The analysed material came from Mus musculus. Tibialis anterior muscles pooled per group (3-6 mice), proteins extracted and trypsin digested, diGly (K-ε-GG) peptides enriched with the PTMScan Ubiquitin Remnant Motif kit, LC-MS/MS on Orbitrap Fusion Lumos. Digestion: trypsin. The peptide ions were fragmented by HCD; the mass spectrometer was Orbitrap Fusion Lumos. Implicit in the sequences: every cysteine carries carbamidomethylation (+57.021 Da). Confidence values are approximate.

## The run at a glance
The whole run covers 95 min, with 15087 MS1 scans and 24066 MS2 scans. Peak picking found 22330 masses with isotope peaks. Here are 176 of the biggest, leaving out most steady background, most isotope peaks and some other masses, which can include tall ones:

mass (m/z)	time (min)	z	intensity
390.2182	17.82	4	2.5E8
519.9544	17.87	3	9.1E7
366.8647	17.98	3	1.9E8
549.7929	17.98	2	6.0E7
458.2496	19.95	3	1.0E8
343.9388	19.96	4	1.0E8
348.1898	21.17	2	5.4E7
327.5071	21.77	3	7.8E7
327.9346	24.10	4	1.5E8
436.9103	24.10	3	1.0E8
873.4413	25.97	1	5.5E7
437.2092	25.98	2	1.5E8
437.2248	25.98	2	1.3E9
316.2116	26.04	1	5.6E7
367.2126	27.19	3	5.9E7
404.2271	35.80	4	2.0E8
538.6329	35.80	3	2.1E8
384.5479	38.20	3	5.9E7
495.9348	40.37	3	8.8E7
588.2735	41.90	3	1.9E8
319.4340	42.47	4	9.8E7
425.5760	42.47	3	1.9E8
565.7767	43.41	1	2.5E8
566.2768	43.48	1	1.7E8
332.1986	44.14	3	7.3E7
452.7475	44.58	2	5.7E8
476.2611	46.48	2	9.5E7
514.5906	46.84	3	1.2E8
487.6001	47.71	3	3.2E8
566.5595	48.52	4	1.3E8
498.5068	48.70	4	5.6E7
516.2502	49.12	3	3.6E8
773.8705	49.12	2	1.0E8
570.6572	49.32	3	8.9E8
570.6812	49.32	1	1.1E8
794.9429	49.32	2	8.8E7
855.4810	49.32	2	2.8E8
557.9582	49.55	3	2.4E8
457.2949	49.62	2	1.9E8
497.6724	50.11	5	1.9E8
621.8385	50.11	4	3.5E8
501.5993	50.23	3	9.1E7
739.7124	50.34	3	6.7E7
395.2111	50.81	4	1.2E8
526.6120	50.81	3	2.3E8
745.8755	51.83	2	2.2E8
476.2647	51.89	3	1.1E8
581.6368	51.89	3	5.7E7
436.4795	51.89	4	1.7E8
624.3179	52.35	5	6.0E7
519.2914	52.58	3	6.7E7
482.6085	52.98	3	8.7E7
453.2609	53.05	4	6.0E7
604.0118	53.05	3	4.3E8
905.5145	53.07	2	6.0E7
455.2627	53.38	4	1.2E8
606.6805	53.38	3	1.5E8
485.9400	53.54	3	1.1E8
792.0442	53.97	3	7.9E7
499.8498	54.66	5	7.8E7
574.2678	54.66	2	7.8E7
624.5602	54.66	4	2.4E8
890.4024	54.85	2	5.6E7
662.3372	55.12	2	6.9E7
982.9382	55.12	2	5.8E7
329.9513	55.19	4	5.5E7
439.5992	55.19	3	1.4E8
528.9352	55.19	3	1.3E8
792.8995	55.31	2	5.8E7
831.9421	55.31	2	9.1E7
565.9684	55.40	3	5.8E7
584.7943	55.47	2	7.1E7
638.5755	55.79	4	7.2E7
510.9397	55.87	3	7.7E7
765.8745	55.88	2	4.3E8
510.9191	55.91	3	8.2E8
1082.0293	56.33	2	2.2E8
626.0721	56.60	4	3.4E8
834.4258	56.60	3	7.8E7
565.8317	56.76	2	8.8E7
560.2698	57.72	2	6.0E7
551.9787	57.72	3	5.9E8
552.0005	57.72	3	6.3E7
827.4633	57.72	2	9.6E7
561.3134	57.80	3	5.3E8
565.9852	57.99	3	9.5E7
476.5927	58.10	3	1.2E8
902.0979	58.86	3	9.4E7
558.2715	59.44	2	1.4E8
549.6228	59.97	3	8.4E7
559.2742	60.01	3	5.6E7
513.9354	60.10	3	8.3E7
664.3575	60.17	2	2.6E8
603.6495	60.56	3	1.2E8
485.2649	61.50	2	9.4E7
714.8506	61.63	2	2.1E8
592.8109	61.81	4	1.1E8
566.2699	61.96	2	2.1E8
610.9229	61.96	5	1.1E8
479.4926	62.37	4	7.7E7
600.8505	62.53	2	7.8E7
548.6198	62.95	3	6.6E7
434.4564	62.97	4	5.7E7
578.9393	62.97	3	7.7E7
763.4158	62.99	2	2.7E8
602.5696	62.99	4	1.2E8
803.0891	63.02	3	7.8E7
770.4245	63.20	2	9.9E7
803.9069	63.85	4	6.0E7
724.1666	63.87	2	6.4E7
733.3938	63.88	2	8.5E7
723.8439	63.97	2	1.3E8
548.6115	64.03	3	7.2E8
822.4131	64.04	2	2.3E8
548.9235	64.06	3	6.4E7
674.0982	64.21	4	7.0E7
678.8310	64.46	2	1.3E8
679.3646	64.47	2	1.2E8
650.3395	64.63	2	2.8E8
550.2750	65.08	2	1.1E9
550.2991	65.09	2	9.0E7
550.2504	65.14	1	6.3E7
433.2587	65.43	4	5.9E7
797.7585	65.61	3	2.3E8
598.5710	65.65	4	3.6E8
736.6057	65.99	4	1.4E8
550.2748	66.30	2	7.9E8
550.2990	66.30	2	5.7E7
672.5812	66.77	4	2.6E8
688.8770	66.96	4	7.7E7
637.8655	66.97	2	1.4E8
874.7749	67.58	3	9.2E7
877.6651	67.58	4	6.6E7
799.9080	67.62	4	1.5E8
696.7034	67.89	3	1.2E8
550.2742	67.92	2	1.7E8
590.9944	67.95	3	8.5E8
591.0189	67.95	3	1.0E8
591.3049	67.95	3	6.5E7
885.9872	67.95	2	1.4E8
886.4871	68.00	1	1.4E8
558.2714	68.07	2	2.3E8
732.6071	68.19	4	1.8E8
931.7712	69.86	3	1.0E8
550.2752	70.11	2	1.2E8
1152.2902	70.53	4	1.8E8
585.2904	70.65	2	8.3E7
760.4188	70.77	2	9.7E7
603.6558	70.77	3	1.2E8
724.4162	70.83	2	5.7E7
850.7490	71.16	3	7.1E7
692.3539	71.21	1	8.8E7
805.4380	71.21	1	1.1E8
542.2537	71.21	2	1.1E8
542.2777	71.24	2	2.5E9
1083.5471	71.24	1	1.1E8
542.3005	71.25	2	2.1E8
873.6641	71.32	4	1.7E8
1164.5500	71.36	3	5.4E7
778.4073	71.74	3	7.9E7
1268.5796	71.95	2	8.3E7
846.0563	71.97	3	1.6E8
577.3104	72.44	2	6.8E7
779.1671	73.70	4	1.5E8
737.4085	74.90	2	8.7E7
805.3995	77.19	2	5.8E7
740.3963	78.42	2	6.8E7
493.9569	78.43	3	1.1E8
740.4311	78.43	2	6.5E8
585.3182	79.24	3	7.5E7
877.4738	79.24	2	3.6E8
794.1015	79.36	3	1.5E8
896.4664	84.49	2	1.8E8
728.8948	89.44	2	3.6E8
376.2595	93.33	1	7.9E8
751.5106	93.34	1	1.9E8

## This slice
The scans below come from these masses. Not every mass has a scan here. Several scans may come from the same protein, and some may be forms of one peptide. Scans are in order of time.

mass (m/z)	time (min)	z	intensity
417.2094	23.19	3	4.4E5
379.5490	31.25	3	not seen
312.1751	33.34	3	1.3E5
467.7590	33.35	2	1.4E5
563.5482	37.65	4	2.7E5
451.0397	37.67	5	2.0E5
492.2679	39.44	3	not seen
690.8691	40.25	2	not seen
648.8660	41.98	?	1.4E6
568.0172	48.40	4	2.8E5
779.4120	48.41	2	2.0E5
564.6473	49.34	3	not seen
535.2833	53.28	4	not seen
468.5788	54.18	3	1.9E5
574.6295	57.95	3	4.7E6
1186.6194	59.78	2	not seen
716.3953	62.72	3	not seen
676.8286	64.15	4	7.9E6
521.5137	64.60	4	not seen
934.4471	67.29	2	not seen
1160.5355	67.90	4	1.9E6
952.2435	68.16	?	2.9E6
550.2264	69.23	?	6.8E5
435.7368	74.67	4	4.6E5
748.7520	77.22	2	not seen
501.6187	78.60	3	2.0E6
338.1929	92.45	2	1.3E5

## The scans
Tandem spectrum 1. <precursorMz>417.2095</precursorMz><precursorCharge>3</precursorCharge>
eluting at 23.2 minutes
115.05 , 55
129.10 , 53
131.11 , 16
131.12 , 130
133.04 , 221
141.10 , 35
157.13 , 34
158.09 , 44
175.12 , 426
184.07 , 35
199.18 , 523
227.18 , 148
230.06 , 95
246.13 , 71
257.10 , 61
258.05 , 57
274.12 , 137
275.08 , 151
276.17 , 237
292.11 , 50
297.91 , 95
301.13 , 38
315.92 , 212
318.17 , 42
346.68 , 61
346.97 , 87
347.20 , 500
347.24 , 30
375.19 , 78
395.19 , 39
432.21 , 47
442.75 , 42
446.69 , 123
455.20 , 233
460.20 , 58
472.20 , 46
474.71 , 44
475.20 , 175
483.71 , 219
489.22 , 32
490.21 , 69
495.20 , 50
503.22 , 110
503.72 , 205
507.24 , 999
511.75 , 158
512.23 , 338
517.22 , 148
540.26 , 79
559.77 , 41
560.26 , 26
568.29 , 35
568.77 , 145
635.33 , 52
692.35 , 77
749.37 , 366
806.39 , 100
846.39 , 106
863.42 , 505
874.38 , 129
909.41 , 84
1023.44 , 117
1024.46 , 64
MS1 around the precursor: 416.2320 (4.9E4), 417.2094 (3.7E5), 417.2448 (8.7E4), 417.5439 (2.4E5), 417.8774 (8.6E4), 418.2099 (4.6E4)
What each peak is:
C(cam) immonium: 133.04
y1-17: 158.09
y1: 175.12
internal IL-28: 199.18
internal IL: 227.18
internal LC-28: 246.13
internal LC: 274.12
internal CN: 275.08
y2: 276.17
y5^2: 318.17
y3: 347.20
y6^2: 375.19
y7-17^2: 446.69
y7^2: 455.20
y4-18: 489.22
y4-17: 490.21
y4: 507.24
y8^2: 511.75
y9-17^2: 559.77
y9^2: 568.29
y5: 635.33
y6: 749.37
y7: 909.41
Peptide candidates:
1. NILCNKCATR 0.99

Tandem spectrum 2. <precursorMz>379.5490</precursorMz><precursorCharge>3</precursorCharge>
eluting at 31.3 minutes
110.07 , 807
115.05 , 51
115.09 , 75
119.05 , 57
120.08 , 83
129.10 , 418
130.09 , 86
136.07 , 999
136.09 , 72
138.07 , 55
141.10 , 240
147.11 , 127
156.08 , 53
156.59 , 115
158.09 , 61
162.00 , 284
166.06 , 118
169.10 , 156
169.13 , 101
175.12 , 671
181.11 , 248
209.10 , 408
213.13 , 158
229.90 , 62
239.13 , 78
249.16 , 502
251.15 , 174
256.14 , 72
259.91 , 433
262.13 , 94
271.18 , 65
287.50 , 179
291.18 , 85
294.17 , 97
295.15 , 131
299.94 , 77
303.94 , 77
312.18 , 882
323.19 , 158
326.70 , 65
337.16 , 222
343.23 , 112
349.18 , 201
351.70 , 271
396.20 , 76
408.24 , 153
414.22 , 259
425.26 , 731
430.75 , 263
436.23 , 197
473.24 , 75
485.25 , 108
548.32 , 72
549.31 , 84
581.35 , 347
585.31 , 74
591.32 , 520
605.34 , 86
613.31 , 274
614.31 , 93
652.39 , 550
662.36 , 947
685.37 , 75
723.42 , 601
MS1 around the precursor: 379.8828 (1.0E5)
What each peak is:
H immonium: 110.07
Y immonium: 136.07
y2^2: 156.59
y1-17: 158.09
y1: 175.12
internal HA-28: 181.11
internal HA: 209.10
y3^2: 213.13
a2: 249.16
internal IH: 251.15
y8^3: 287.50
y5^2: 291.18
y2-18: 294.17
y2-17: 295.15
y2: 312.18
y6^2: 326.70
internal HAAG: 337.16
b3-18: 396.20
y3-17: 408.24
b3: 414.22
y3: 425.26
y8^2: 430.75
b4: 485.25
y5: 581.35
a6: 585.31
b6: 613.31
y6: 652.39
y7: 723.42
Peptide candidates:
1. YIHAAGVIHR 0.99

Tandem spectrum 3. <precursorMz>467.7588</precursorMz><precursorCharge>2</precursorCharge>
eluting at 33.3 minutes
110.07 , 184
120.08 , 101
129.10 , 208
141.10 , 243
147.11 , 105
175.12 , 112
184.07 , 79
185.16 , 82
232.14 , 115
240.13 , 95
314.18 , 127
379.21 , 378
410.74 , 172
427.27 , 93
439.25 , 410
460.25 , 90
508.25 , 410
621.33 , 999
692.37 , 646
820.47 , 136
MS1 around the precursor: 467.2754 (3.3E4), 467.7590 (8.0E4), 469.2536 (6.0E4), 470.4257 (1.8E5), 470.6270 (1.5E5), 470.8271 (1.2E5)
What each peak is:
F immonium: 120.08
y1: 175.12
y2: 232.14
b2: 314.18
y3: 379.21
b3: 427.27
y4: 508.25
y5: 621.33
y6: 692.37
Peptide candidates:
1. K(gg)ALEFGR 0.99

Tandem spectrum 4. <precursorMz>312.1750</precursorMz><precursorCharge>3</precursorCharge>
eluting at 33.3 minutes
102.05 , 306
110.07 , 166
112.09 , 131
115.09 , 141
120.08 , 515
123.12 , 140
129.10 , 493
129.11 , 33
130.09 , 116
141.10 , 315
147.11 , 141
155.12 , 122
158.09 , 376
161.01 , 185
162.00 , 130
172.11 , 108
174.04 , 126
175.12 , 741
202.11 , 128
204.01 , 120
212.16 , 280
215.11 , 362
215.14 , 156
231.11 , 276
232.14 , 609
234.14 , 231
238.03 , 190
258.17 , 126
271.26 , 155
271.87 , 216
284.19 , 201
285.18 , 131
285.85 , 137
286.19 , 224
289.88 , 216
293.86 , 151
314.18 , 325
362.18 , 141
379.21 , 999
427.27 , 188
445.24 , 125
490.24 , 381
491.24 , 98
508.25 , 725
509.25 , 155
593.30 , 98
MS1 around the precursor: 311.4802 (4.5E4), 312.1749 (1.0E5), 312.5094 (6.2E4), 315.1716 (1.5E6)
Same neutral mass as scan 3, at another charge and at about the same time. The peaks in common include that scan's b2, b3, y1, y2, y3 and y4.
What each peak is:
E immonium: 102.05
R-17 immonium: 112.09
F immonium: 120.08
y1-17: 158.09
y1: 175.12
y2-17: 215.11
y2: 232.14
a2: 286.19
b2: 314.18
y3-17: 362.18
y3: 379.21
b3: 427.27
y4-18: 490.24
y4: 508.25
Peptide candidates:
1. K(gg)ALEFGR 0.99

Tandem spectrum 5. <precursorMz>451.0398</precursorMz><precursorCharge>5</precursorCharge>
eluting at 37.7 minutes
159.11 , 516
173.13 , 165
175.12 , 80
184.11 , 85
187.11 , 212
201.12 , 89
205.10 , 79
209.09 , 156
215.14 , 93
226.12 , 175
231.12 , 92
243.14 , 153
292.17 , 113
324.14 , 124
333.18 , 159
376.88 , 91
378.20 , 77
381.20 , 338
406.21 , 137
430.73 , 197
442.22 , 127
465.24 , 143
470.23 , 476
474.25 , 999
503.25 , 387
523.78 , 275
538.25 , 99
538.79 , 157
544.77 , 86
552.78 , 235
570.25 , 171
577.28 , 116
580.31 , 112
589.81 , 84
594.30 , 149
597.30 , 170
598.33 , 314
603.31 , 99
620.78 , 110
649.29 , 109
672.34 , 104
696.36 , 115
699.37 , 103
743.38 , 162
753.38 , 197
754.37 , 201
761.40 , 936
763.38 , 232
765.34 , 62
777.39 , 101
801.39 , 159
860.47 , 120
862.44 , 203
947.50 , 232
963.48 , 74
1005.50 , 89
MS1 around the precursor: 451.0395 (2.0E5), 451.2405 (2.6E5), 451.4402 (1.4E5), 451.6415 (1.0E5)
What each peak is:
internal VS-28: 159.11
internal VT-28: 173.13
internal VS: 187.11
internal VT: 201.12
b2-17: 226.12
b2: 243.14
internal KY: 292.17
y3: 333.18
y6^2: 381.20
b3: 406.21
y7^2: 430.73
y8-18^2: 465.24
y4: 470.23
y8^2: 474.25
b9^2: 503.25
y9^2: 523.78
b10^2: 552.78
b11-18^2: 594.30
y5: 598.33
b11^2: 603.31
b6: 649.29
y12-18^2: 672.34
b13^2: 696.36
y6-18: 743.38
y6: 761.40
b7: 777.39
y7: 860.47
y8: 947.50
b9: 1005.50
Peptide candidates:
1. NKYGGEKIDVTVSVYKHGEK 0.99

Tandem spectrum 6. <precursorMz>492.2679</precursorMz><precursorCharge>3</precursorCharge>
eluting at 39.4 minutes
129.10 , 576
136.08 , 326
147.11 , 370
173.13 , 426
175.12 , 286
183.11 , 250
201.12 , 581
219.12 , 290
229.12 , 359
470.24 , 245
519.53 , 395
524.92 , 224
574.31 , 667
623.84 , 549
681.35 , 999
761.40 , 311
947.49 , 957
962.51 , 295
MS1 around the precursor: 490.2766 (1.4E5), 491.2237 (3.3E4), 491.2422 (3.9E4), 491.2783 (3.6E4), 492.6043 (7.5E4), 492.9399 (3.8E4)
Against scan 5, this peptide measures about 776.38 Da lighter. Shared peaks include that scan's y4, y6 and y8. Moved by the same mass: scan 5's b9 to 229.12 (b2 here).
What each peak is:
y1-18: 129.10
Y immonium: 136.08
y1: 147.11
a2: 201.12
b2: 229.12
y4: 470.24
y10^2: 574.31
y11^2: 623.84
y12^2: 681.35
y6: 761.40
y8: 947.49
Peptide candidates:
1. IDVTVSVYKHGEK 0.99

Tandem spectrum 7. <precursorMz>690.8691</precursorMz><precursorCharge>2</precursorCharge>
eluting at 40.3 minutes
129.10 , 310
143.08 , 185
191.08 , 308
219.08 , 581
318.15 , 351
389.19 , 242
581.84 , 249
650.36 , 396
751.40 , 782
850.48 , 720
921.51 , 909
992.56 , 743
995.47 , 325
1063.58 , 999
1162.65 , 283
What each peak is:
internal AA: 143.08
a2: 191.08
b2: 219.08
b3: 318.15
b4: 389.19
y11^2: 581.84
y5: 650.36
y6: 751.40
y7: 850.48
y8: 921.51
y9: 992.56
y10: 1063.58
y11: 1162.65
Peptide candidates:
1. SMVAAAVTYSKPR 0.99

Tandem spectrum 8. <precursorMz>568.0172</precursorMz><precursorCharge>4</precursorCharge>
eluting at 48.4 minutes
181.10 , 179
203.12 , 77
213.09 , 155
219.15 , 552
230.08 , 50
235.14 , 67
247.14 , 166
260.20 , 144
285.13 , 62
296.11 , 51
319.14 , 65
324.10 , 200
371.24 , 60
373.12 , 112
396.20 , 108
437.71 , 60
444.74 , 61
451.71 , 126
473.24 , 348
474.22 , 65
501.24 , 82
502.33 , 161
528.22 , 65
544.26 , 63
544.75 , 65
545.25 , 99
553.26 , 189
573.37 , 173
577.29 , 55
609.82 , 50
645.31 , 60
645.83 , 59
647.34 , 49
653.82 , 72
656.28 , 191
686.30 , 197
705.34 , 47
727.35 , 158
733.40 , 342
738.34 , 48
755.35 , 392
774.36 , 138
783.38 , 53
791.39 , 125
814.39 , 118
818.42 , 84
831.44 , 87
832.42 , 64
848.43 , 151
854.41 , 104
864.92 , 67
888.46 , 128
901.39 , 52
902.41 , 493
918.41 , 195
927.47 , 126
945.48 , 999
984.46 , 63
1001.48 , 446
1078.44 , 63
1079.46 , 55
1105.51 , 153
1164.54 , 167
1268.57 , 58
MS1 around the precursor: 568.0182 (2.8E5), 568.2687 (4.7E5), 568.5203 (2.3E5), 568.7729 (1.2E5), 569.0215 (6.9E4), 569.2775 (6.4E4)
What each peak is:
internal PD: 213.09
a2: 219.15
b2: 247.14
y2: 260.20
internal FH: 285.13
internal YC-28: 296.11
internal YC: 324.10
internal K(gg)K: 371.24
internal CPD: 373.12
b7^2: 451.71
y7^2: 473.24
b8^2: 501.24
y3: 502.33
internal FHNE: 528.22
y8-18^2: 544.26
y8-17^2: 544.75
y8^2: 553.26
y4: 573.37
b5: 645.31
internal PDCAK(gg): 686.30
y5: 733.40
b6: 774.36
internal PDCAK(gg)K: 814.39
y6: 848.43
b7: 902.41
y7-18: 927.47
y7: 945.48
b8-17: 984.46
b8: 1001.48
y8: 1105.51
b9: 1164.54
y9: 1268.57
Peptide candidates:
1. FVFHNEQVYCPDCAK(gg)KL 0.95
2. FVFHNEQVYCPDCAKK(gg)L 0.05

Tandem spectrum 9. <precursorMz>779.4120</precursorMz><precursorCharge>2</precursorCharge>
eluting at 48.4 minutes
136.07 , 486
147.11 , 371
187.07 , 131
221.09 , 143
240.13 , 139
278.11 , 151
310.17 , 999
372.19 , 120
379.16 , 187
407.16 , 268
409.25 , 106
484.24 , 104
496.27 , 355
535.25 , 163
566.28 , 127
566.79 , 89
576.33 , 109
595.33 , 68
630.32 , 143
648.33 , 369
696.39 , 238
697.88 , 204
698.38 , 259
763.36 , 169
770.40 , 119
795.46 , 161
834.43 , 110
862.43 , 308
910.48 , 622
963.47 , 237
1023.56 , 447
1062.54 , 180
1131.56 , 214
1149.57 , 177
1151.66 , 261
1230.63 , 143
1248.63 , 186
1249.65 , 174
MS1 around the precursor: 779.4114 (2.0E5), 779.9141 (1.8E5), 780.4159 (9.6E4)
What each peak is:
Y immonium: 136.07
y1: 147.11
internal GE: 187.07
b2: 221.09
b3: 278.11
y2: 310.17
internal GGEK: 372.19
a4: 379.16
b4: 407.16
y3: 409.25
y4: 496.27
b5: 535.25
b11-18^2: 566.28
y10^2: 576.33
y5: 595.33
b6-18: 630.32
b6: 648.33
y6: 696.39
y13^2: 697.88
y13^2 M+1: 698.38
b7: 763.36
parent-18^2: 770.40
y7: 795.46
a8: 834.43
b8: 862.43
y8: 910.48
b9: 963.47
y9: 1023.56
b10: 1062.54
b11-18: 1131.56
b11: 1149.57
y10: 1151.66
b12-18: 1230.63
b12: 1248.63
Peptide candidates:
1. YGGEKIDVTVSVYK 0.99

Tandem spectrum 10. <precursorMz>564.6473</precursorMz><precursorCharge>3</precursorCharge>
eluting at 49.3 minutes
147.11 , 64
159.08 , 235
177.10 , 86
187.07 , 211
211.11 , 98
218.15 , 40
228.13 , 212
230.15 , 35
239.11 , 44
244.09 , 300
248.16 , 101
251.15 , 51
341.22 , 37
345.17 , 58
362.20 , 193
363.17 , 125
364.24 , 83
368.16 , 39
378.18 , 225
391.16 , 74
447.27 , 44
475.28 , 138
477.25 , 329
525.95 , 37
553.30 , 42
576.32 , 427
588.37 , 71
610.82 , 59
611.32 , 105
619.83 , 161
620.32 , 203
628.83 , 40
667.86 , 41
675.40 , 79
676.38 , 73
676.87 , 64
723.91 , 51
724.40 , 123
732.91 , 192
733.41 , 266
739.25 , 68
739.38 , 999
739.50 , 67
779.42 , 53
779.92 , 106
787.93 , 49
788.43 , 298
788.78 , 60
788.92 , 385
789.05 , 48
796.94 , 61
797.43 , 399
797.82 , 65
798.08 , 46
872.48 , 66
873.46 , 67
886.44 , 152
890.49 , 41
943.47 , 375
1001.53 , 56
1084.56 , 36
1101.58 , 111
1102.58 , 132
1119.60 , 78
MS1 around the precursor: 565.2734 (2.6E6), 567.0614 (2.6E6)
What each peak is: -
Peptide candidates: not identified
Seems to contain ions of: DAGFYVVCAK/2 at m/z 565.27, with y1 147.11, b2 187.07, y2 218.15, b3 244.09, y3 378.18, b4 391.16, y4 477.25, y5 576.32, y6 739.38, y7 886.44, y8 943.47

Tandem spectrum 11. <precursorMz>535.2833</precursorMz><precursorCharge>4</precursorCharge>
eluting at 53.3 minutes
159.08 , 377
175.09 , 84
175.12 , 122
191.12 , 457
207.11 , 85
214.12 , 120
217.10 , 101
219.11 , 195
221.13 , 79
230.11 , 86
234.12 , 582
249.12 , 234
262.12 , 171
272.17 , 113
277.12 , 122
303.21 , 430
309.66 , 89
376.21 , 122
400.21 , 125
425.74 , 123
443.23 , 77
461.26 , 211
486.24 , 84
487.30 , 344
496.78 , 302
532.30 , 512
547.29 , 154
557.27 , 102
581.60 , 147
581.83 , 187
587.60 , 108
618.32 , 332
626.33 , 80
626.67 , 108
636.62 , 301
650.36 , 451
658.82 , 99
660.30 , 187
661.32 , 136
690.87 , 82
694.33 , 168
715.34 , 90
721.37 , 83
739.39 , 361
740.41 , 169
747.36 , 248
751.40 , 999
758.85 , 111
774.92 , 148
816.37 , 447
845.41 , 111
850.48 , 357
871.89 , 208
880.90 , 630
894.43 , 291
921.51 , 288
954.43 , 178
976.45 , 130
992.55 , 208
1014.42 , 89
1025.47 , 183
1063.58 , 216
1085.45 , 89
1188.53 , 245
Relative to scan 7, the neutral mass is about 757.38 Da heavier. Recurring here: that scan's y5, y6, y7, y8, y9, y10 and y11^2. Shifted by that mass: scan 7's b2 to 976.45 (b9 here).
What each peak is:
y1: 175.12
internal FA-28: 191.12
internal AAA: 214.12
internal FA: 219.11
a2: 234.12
b2: 262.12
y2: 272.17
y6^2: 376.21
y7^2: 425.74
y8^2: 461.26
internal PSMVA: 486.24
y4: 487.30
y9^2: 496.78
y10^2: 532.30
internal PSMVAA: 557.27
y11^2: 581.83
y18^3: 626.33
y18^3 M+1: 626.67
y5: 650.36
b6: 661.32
y13^2: 690.87
y14^2: 739.39
y6: 751.40
y15^2: 774.92
b8: 845.41
y7: 850.48
y8: 921.51
b9: 976.45
y9: 992.55
y10: 1063.58
Peptide candidates:
1. NFAEKAPSMVAAAVTYSKPR 0.99

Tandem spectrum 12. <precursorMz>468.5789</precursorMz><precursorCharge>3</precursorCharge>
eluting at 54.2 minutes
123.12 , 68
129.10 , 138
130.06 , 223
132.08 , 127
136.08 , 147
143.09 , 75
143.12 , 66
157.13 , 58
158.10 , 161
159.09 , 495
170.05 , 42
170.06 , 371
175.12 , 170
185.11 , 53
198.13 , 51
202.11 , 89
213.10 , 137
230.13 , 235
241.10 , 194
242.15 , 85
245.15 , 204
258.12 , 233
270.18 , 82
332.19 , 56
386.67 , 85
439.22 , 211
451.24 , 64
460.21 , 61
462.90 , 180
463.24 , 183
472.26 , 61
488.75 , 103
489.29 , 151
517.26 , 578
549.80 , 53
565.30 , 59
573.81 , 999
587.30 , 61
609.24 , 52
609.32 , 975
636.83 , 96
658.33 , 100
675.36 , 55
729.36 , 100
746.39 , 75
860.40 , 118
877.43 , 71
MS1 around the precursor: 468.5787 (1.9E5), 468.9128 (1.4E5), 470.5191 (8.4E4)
What each peak is:
W immonium: 159.09
y1: 175.12
a2: 230.13
internal ALG: 242.15
y4^2: 245.15
b2: 258.12
internal LGV: 270.18
y8^2: 439.22
parent-17^3: 462.90
parent-17^3 M+1: 463.24
y4-17: 472.26
y9^2: 488.75
y4: 489.29
y10^2: 517.26
y11-17^2: 565.30
y11^2: 573.81
y5-17: 587.30
y12^2: 609.32
b6: 658.33
y6: 675.36
b7: 729.36
y7: 746.39
y8-17: 860.40
y8: 877.43
Peptide candidates:
1. WALGVMAADASRR 0.99

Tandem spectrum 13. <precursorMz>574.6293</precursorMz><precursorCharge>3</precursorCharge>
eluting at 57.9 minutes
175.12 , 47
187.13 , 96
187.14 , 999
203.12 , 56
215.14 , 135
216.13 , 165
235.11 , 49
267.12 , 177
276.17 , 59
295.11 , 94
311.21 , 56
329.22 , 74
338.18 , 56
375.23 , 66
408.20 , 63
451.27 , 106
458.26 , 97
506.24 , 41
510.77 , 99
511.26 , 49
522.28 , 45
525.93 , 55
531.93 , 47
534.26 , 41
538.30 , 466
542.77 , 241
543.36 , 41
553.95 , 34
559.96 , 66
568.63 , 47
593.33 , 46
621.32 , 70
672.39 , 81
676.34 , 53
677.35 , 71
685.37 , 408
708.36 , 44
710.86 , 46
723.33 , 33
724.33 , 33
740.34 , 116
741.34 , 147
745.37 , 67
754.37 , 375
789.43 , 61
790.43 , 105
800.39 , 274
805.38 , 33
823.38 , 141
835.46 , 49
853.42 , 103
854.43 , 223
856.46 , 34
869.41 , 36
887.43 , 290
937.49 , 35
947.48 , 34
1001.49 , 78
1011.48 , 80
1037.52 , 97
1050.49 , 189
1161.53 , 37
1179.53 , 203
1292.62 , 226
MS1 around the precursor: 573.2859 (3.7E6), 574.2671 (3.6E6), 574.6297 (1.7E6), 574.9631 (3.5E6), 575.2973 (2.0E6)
What each peak is:
a2: 187.14
b2: 215.14
internal SK: 216.13
internal FS: 235.11
internal ISK-18: 311.21
internal ISK: 329.22
y2: 338.18
y3: 451.27
internal SKLE: 458.26
y4: 538.30
parent-18^3: 568.63
b6: 672.39
y5: 685.37
y11^2: 710.86
y12-18^2: 745.37
y12^2: 754.37
y6: 800.39
b7: 835.46
y7-18: 869.41
y7: 887.43
b9: 1037.52
y8: 1050.49
y9-18: 1161.53
y9: 1179.53
y10: 1292.62
Peptide candidates:
1. TISKLEYSDFSIRY 0.99

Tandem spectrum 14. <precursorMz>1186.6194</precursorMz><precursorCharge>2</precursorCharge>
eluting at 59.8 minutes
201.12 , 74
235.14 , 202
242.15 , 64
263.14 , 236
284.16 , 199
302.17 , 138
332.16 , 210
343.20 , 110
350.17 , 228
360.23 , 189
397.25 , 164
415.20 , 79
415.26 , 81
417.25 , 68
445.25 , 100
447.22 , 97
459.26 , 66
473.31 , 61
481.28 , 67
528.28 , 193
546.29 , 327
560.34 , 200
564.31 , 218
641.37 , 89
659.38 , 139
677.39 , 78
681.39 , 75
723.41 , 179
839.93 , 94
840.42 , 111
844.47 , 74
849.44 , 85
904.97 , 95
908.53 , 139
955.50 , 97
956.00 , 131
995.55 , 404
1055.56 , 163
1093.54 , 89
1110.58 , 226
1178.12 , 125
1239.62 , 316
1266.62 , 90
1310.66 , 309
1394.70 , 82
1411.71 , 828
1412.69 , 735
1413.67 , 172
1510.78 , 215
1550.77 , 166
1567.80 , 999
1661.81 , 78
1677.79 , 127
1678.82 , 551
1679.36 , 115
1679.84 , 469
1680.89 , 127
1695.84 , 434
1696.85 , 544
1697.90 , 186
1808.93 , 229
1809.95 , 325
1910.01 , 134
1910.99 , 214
What each peak is:
internal SL: 201.12
a2: 235.14
internal IQ: 242.15
b2: 263.14
internal SLT-18: 284.16
internal SLT: 302.17
b3-18: 332.16
y3-17: 343.20
b3: 350.17
y3: 360.23
internal SLTI: 415.26
b4-18: 445.25
y4: 473.31
b5-18: 546.29
y5: 560.34
b5: 564.31
b6-18: 659.38
b6: 677.39
y6: 723.41
y16-17^2: 839.93
b8-18: 844.47
y17^2: 904.97
y8: 908.53
y18^2: 955.50
y18^2 M+1: 956.00
y9: 995.55
y20^2: 1055.56
y10-17: 1093.54
y10: 1110.58
parent-17^2: 1178.12
y11: 1239.62
y12: 1310.66
y13-17: 1394.70
y13: 1411.71
y14: 1510.78
y15-17: 1550.77
y15: 1567.80
y16-17: 1678.82
y16: 1695.84
y16 M+1: 1696.85
y17: 1808.93
y18: 1910.01
Peptide candidates:
1. YVSLTIQGVTAEDSGKYSINVK 0.99

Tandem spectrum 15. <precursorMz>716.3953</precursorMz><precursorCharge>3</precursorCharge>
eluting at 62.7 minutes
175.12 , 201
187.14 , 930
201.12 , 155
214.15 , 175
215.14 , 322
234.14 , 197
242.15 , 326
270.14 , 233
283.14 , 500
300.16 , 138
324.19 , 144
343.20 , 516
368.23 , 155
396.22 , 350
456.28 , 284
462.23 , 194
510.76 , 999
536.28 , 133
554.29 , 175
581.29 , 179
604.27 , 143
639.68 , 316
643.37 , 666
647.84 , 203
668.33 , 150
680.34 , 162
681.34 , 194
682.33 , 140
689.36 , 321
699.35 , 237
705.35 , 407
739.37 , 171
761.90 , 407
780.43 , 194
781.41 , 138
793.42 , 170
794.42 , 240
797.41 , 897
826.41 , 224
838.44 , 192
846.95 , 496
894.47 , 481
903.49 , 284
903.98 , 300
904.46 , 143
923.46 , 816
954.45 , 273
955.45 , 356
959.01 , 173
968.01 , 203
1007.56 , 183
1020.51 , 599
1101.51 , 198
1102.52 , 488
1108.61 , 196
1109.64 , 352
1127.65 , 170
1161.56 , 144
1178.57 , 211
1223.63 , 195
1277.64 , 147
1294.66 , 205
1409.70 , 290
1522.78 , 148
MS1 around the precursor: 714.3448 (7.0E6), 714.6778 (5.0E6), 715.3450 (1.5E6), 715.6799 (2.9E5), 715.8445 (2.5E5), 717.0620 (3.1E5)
What each peak is:
y1: 175.12
b3-18: 270.14
internal DKV: 343.20
internal IDKV: 456.28
y9^2: 462.23
y10^2: 510.76
y6: 668.33
y7: 739.37
y8: 826.41
y9: 923.46
y10: 1020.51
b11-18: 1109.64
b11: 1127.65
y12-17: 1161.56
y12: 1178.57
y13: 1277.64
Peptide candidates:
1. SSILLIDKVSAPPSAASTFSR 0.90

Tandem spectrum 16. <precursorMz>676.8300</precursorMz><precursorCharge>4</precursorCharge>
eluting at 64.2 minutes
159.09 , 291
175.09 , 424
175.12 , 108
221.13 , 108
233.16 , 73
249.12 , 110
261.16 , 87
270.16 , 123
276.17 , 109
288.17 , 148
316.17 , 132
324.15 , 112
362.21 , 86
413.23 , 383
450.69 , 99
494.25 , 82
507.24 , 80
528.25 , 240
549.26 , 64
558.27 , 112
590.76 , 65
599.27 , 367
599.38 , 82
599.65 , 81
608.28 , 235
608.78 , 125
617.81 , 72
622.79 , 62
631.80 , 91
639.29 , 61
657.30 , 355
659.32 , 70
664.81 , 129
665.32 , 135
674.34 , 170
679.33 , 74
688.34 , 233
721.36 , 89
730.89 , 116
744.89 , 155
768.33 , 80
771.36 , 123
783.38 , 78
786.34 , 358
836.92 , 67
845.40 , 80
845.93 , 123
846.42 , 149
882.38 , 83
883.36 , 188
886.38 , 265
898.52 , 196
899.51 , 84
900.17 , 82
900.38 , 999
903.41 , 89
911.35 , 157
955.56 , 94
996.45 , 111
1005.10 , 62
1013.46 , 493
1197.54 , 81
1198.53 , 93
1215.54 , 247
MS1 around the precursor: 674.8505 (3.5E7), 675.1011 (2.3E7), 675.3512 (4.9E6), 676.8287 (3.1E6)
What each peak is: -
Peptide candidates: unidentified

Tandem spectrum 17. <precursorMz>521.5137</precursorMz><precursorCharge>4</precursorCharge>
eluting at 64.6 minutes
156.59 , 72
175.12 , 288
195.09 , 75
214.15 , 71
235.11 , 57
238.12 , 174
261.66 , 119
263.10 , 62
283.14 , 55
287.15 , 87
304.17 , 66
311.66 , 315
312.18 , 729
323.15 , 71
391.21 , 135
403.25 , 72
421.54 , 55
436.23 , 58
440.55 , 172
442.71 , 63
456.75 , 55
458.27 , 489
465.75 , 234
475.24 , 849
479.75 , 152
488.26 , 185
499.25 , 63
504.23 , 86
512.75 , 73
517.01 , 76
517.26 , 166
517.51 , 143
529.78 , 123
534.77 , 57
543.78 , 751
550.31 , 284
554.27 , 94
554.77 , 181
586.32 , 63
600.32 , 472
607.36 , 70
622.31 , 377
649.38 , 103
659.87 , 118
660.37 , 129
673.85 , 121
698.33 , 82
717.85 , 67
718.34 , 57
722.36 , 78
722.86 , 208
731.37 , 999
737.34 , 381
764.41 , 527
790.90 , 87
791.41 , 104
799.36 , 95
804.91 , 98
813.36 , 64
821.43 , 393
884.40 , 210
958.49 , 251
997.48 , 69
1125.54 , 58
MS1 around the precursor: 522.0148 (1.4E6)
What each peak is:
y2^2: 156.59
y1: 175.12
internal GH: 195.09
internal FD-28: 235.11
y3^2: 238.12
internal FD: 263.10
b2-17: 287.15
b2: 304.17
y4^2: 311.66
y2: 312.18
internal GHQ: 323.15
b3: 403.25
y9^3: 421.54
internal GHQL: 436.23
y10^3: 440.55
y6^2: 442.71
y3: 475.24
b8^2: 479.75
y7^2: 499.25
parent-18^4: 517.01
parent-17^4: 517.26
parent-17^4 M+1: 517.51
b9-18^2: 534.77
b9^2: 543.78
b4: 550.31
y8-18^2: 554.27
y8-17^2: 554.77
b10^2: 600.32
y4: 622.31
b5: 649.38
b11^2: 673.85
b12-18^2: 722.36
b12-17^2: 722.86
b12^2: 731.37
y5: 737.34
b6: 764.41
b13^2: 804.91
b7: 821.43
y6: 884.40
b8: 958.49
y7: 997.48
y8: 1125.54
Peptide candidates:
1. FRVFVDGHQLFDFYHR 0.99

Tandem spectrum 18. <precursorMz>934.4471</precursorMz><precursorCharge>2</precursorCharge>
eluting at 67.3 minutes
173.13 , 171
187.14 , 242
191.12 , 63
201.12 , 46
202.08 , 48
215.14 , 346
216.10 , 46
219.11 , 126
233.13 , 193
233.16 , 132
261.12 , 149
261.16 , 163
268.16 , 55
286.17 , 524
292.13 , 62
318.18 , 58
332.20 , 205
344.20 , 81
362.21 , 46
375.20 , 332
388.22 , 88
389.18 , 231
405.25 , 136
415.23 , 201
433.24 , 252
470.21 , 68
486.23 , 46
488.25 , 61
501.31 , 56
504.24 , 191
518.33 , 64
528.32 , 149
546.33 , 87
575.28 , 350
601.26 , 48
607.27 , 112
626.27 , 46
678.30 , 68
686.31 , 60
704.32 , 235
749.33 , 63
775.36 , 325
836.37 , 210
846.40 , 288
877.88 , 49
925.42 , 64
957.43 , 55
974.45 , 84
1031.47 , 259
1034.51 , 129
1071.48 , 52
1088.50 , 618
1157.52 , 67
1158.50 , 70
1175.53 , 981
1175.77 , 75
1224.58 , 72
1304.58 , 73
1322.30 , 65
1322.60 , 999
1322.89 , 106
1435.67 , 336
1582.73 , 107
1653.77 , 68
What each peak is: -
Peptide candidates: unknown

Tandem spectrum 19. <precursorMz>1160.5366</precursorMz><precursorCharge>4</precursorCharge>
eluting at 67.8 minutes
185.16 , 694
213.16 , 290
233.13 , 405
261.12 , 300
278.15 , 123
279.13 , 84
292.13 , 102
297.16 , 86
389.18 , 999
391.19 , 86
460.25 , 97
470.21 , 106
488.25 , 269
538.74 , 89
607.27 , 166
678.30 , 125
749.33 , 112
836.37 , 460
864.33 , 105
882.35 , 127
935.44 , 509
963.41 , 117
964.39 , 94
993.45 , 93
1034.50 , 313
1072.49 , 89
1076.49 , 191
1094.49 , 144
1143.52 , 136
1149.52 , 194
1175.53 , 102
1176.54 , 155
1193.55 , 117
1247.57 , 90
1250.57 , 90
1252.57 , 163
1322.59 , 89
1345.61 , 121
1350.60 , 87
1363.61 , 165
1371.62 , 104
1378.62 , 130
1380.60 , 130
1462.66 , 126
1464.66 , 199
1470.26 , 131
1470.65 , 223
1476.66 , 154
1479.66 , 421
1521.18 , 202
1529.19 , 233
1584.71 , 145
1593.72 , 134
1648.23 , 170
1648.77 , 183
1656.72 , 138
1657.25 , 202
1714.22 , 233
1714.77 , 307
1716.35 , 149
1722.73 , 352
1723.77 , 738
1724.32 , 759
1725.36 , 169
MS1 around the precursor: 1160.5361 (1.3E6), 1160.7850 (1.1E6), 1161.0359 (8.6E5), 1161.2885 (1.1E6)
What each peak is: -
Peptide candidates: no peptide assigned

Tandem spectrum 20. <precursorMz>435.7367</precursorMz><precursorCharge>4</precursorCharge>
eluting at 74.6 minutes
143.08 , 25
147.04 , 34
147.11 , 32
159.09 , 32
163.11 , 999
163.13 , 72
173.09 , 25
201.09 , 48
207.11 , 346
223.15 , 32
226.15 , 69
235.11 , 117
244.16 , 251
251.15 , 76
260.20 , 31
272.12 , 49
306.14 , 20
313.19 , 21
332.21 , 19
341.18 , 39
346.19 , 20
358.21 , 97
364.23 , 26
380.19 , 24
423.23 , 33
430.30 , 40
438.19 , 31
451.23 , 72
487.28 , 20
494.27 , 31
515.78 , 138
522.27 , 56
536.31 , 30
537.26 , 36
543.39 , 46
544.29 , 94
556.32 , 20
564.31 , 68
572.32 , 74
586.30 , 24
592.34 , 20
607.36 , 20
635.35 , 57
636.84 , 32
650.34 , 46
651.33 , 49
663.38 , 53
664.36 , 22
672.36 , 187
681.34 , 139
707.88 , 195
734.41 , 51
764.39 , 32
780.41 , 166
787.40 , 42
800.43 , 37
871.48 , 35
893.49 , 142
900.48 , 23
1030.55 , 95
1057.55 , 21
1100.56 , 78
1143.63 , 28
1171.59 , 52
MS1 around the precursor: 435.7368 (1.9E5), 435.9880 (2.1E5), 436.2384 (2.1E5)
What each peak is:
y1: 147.11
y2: 260.20
y5-18^2: 341.18
y4: 536.31
y9^2: 586.30
y10^2: 650.34
y12^2: 764.39
y9: 1171.59
Peptide candidates:
1. VLVEQTKNEYFELK 0.60
2. anything else 0.40

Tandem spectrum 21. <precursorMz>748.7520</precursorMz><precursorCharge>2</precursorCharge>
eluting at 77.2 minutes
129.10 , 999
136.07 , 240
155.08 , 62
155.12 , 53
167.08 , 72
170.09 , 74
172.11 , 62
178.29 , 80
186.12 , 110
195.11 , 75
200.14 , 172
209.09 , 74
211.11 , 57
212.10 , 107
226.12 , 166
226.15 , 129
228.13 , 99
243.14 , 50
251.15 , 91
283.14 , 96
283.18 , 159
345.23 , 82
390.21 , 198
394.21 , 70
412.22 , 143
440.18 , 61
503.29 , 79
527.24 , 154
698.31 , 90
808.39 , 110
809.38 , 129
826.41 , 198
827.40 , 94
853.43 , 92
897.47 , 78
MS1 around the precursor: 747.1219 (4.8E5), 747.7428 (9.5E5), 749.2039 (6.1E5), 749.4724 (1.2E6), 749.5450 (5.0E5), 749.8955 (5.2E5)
What each peak is: -
Peptide candidates: unassigned

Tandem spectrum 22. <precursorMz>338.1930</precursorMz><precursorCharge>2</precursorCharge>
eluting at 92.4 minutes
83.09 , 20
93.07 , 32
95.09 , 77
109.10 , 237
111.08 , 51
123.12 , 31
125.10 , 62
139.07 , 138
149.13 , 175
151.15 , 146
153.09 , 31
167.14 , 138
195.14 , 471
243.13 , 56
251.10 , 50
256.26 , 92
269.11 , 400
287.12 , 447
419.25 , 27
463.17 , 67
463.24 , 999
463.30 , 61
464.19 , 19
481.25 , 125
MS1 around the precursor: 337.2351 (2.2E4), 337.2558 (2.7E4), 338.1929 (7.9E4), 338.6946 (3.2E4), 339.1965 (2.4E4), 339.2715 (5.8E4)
What each peak is:
y5: 463.24
Peptide candidates:
1. LVGGSSR 0.60
2. anything else 0.40

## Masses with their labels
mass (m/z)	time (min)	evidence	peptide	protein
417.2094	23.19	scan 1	NILCNKCATR	a variant or close relative of Fhl1
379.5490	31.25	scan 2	YIHAAGVIHR	Mapk12
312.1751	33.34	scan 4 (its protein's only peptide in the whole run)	K(gg)ALEFGR	Ankrd23 (rests on one peptide)
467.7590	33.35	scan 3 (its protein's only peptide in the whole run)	K(gg)ALEFGR	Ankrd23 (rests on one peptide)
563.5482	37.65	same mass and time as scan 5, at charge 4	NKYGGEKIDVTVSVYKHGEK	Myom2
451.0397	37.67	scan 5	NKYGGEKIDVTVSVYKHGEK	Myom2
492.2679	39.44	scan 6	IDVTVSVYKHGEK	Myom2
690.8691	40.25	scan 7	SMVAAAVTYSKPR	Atp5mg
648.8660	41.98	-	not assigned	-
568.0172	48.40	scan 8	FVFHNEQVYCPDCAK(gg)KL (site uncertain)	Fhl1
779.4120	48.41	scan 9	YGGEKIDVTVSVYK	Myom2
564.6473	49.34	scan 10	not assigned	-
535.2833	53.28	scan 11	NFAEKAPSMVAAAVTYSKPR	Atp5mg
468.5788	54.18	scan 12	WALGVMAADASRR	Trim72
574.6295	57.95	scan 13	TISKLEYSDFSIRY	Acyp2
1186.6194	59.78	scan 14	YVSLTIQGVTAEDSGKYSINVK	Myom2
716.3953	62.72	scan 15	SSILLIDKVSAPPSAASTFSR	Synpo
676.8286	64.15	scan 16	not assigned	-
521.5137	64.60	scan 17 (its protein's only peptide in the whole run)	FRVFVDGHQLFDFYHR	Lgalsl (rests on one peptide)
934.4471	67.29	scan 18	not assigned	-
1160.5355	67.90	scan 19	not assigned	-
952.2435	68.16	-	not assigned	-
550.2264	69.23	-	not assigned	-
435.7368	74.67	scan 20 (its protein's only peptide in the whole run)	VLVEQTKNEYFELK (uncertain)	Slitrk6, if the peptide is right (rests on one peptide)
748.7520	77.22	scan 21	not assigned	-
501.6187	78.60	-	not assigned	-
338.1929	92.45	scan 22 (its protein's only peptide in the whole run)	LVGGSSR (uncertain)	Cdcp3, if the peptide is right (rests on one peptide)

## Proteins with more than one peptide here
- Scans 1 and 8: 2 peptides of Four and a half LIM domains protein 1 (Fhl1, P97447) or of its close relatives.
- Scans 5, 6, 9 and 14: 4 peptides of Myomesin 2 (Myom2, Q14BI5). These scans cover residues 1400-1441 of its 1463 residues.
- Scans 7 and 11: 2 peptides of ATP synthase F(0) complex subunit g, mitochondrial (Atp5mg, Q9CPQ8). These scans cover residues 7-26 of its 103 residues.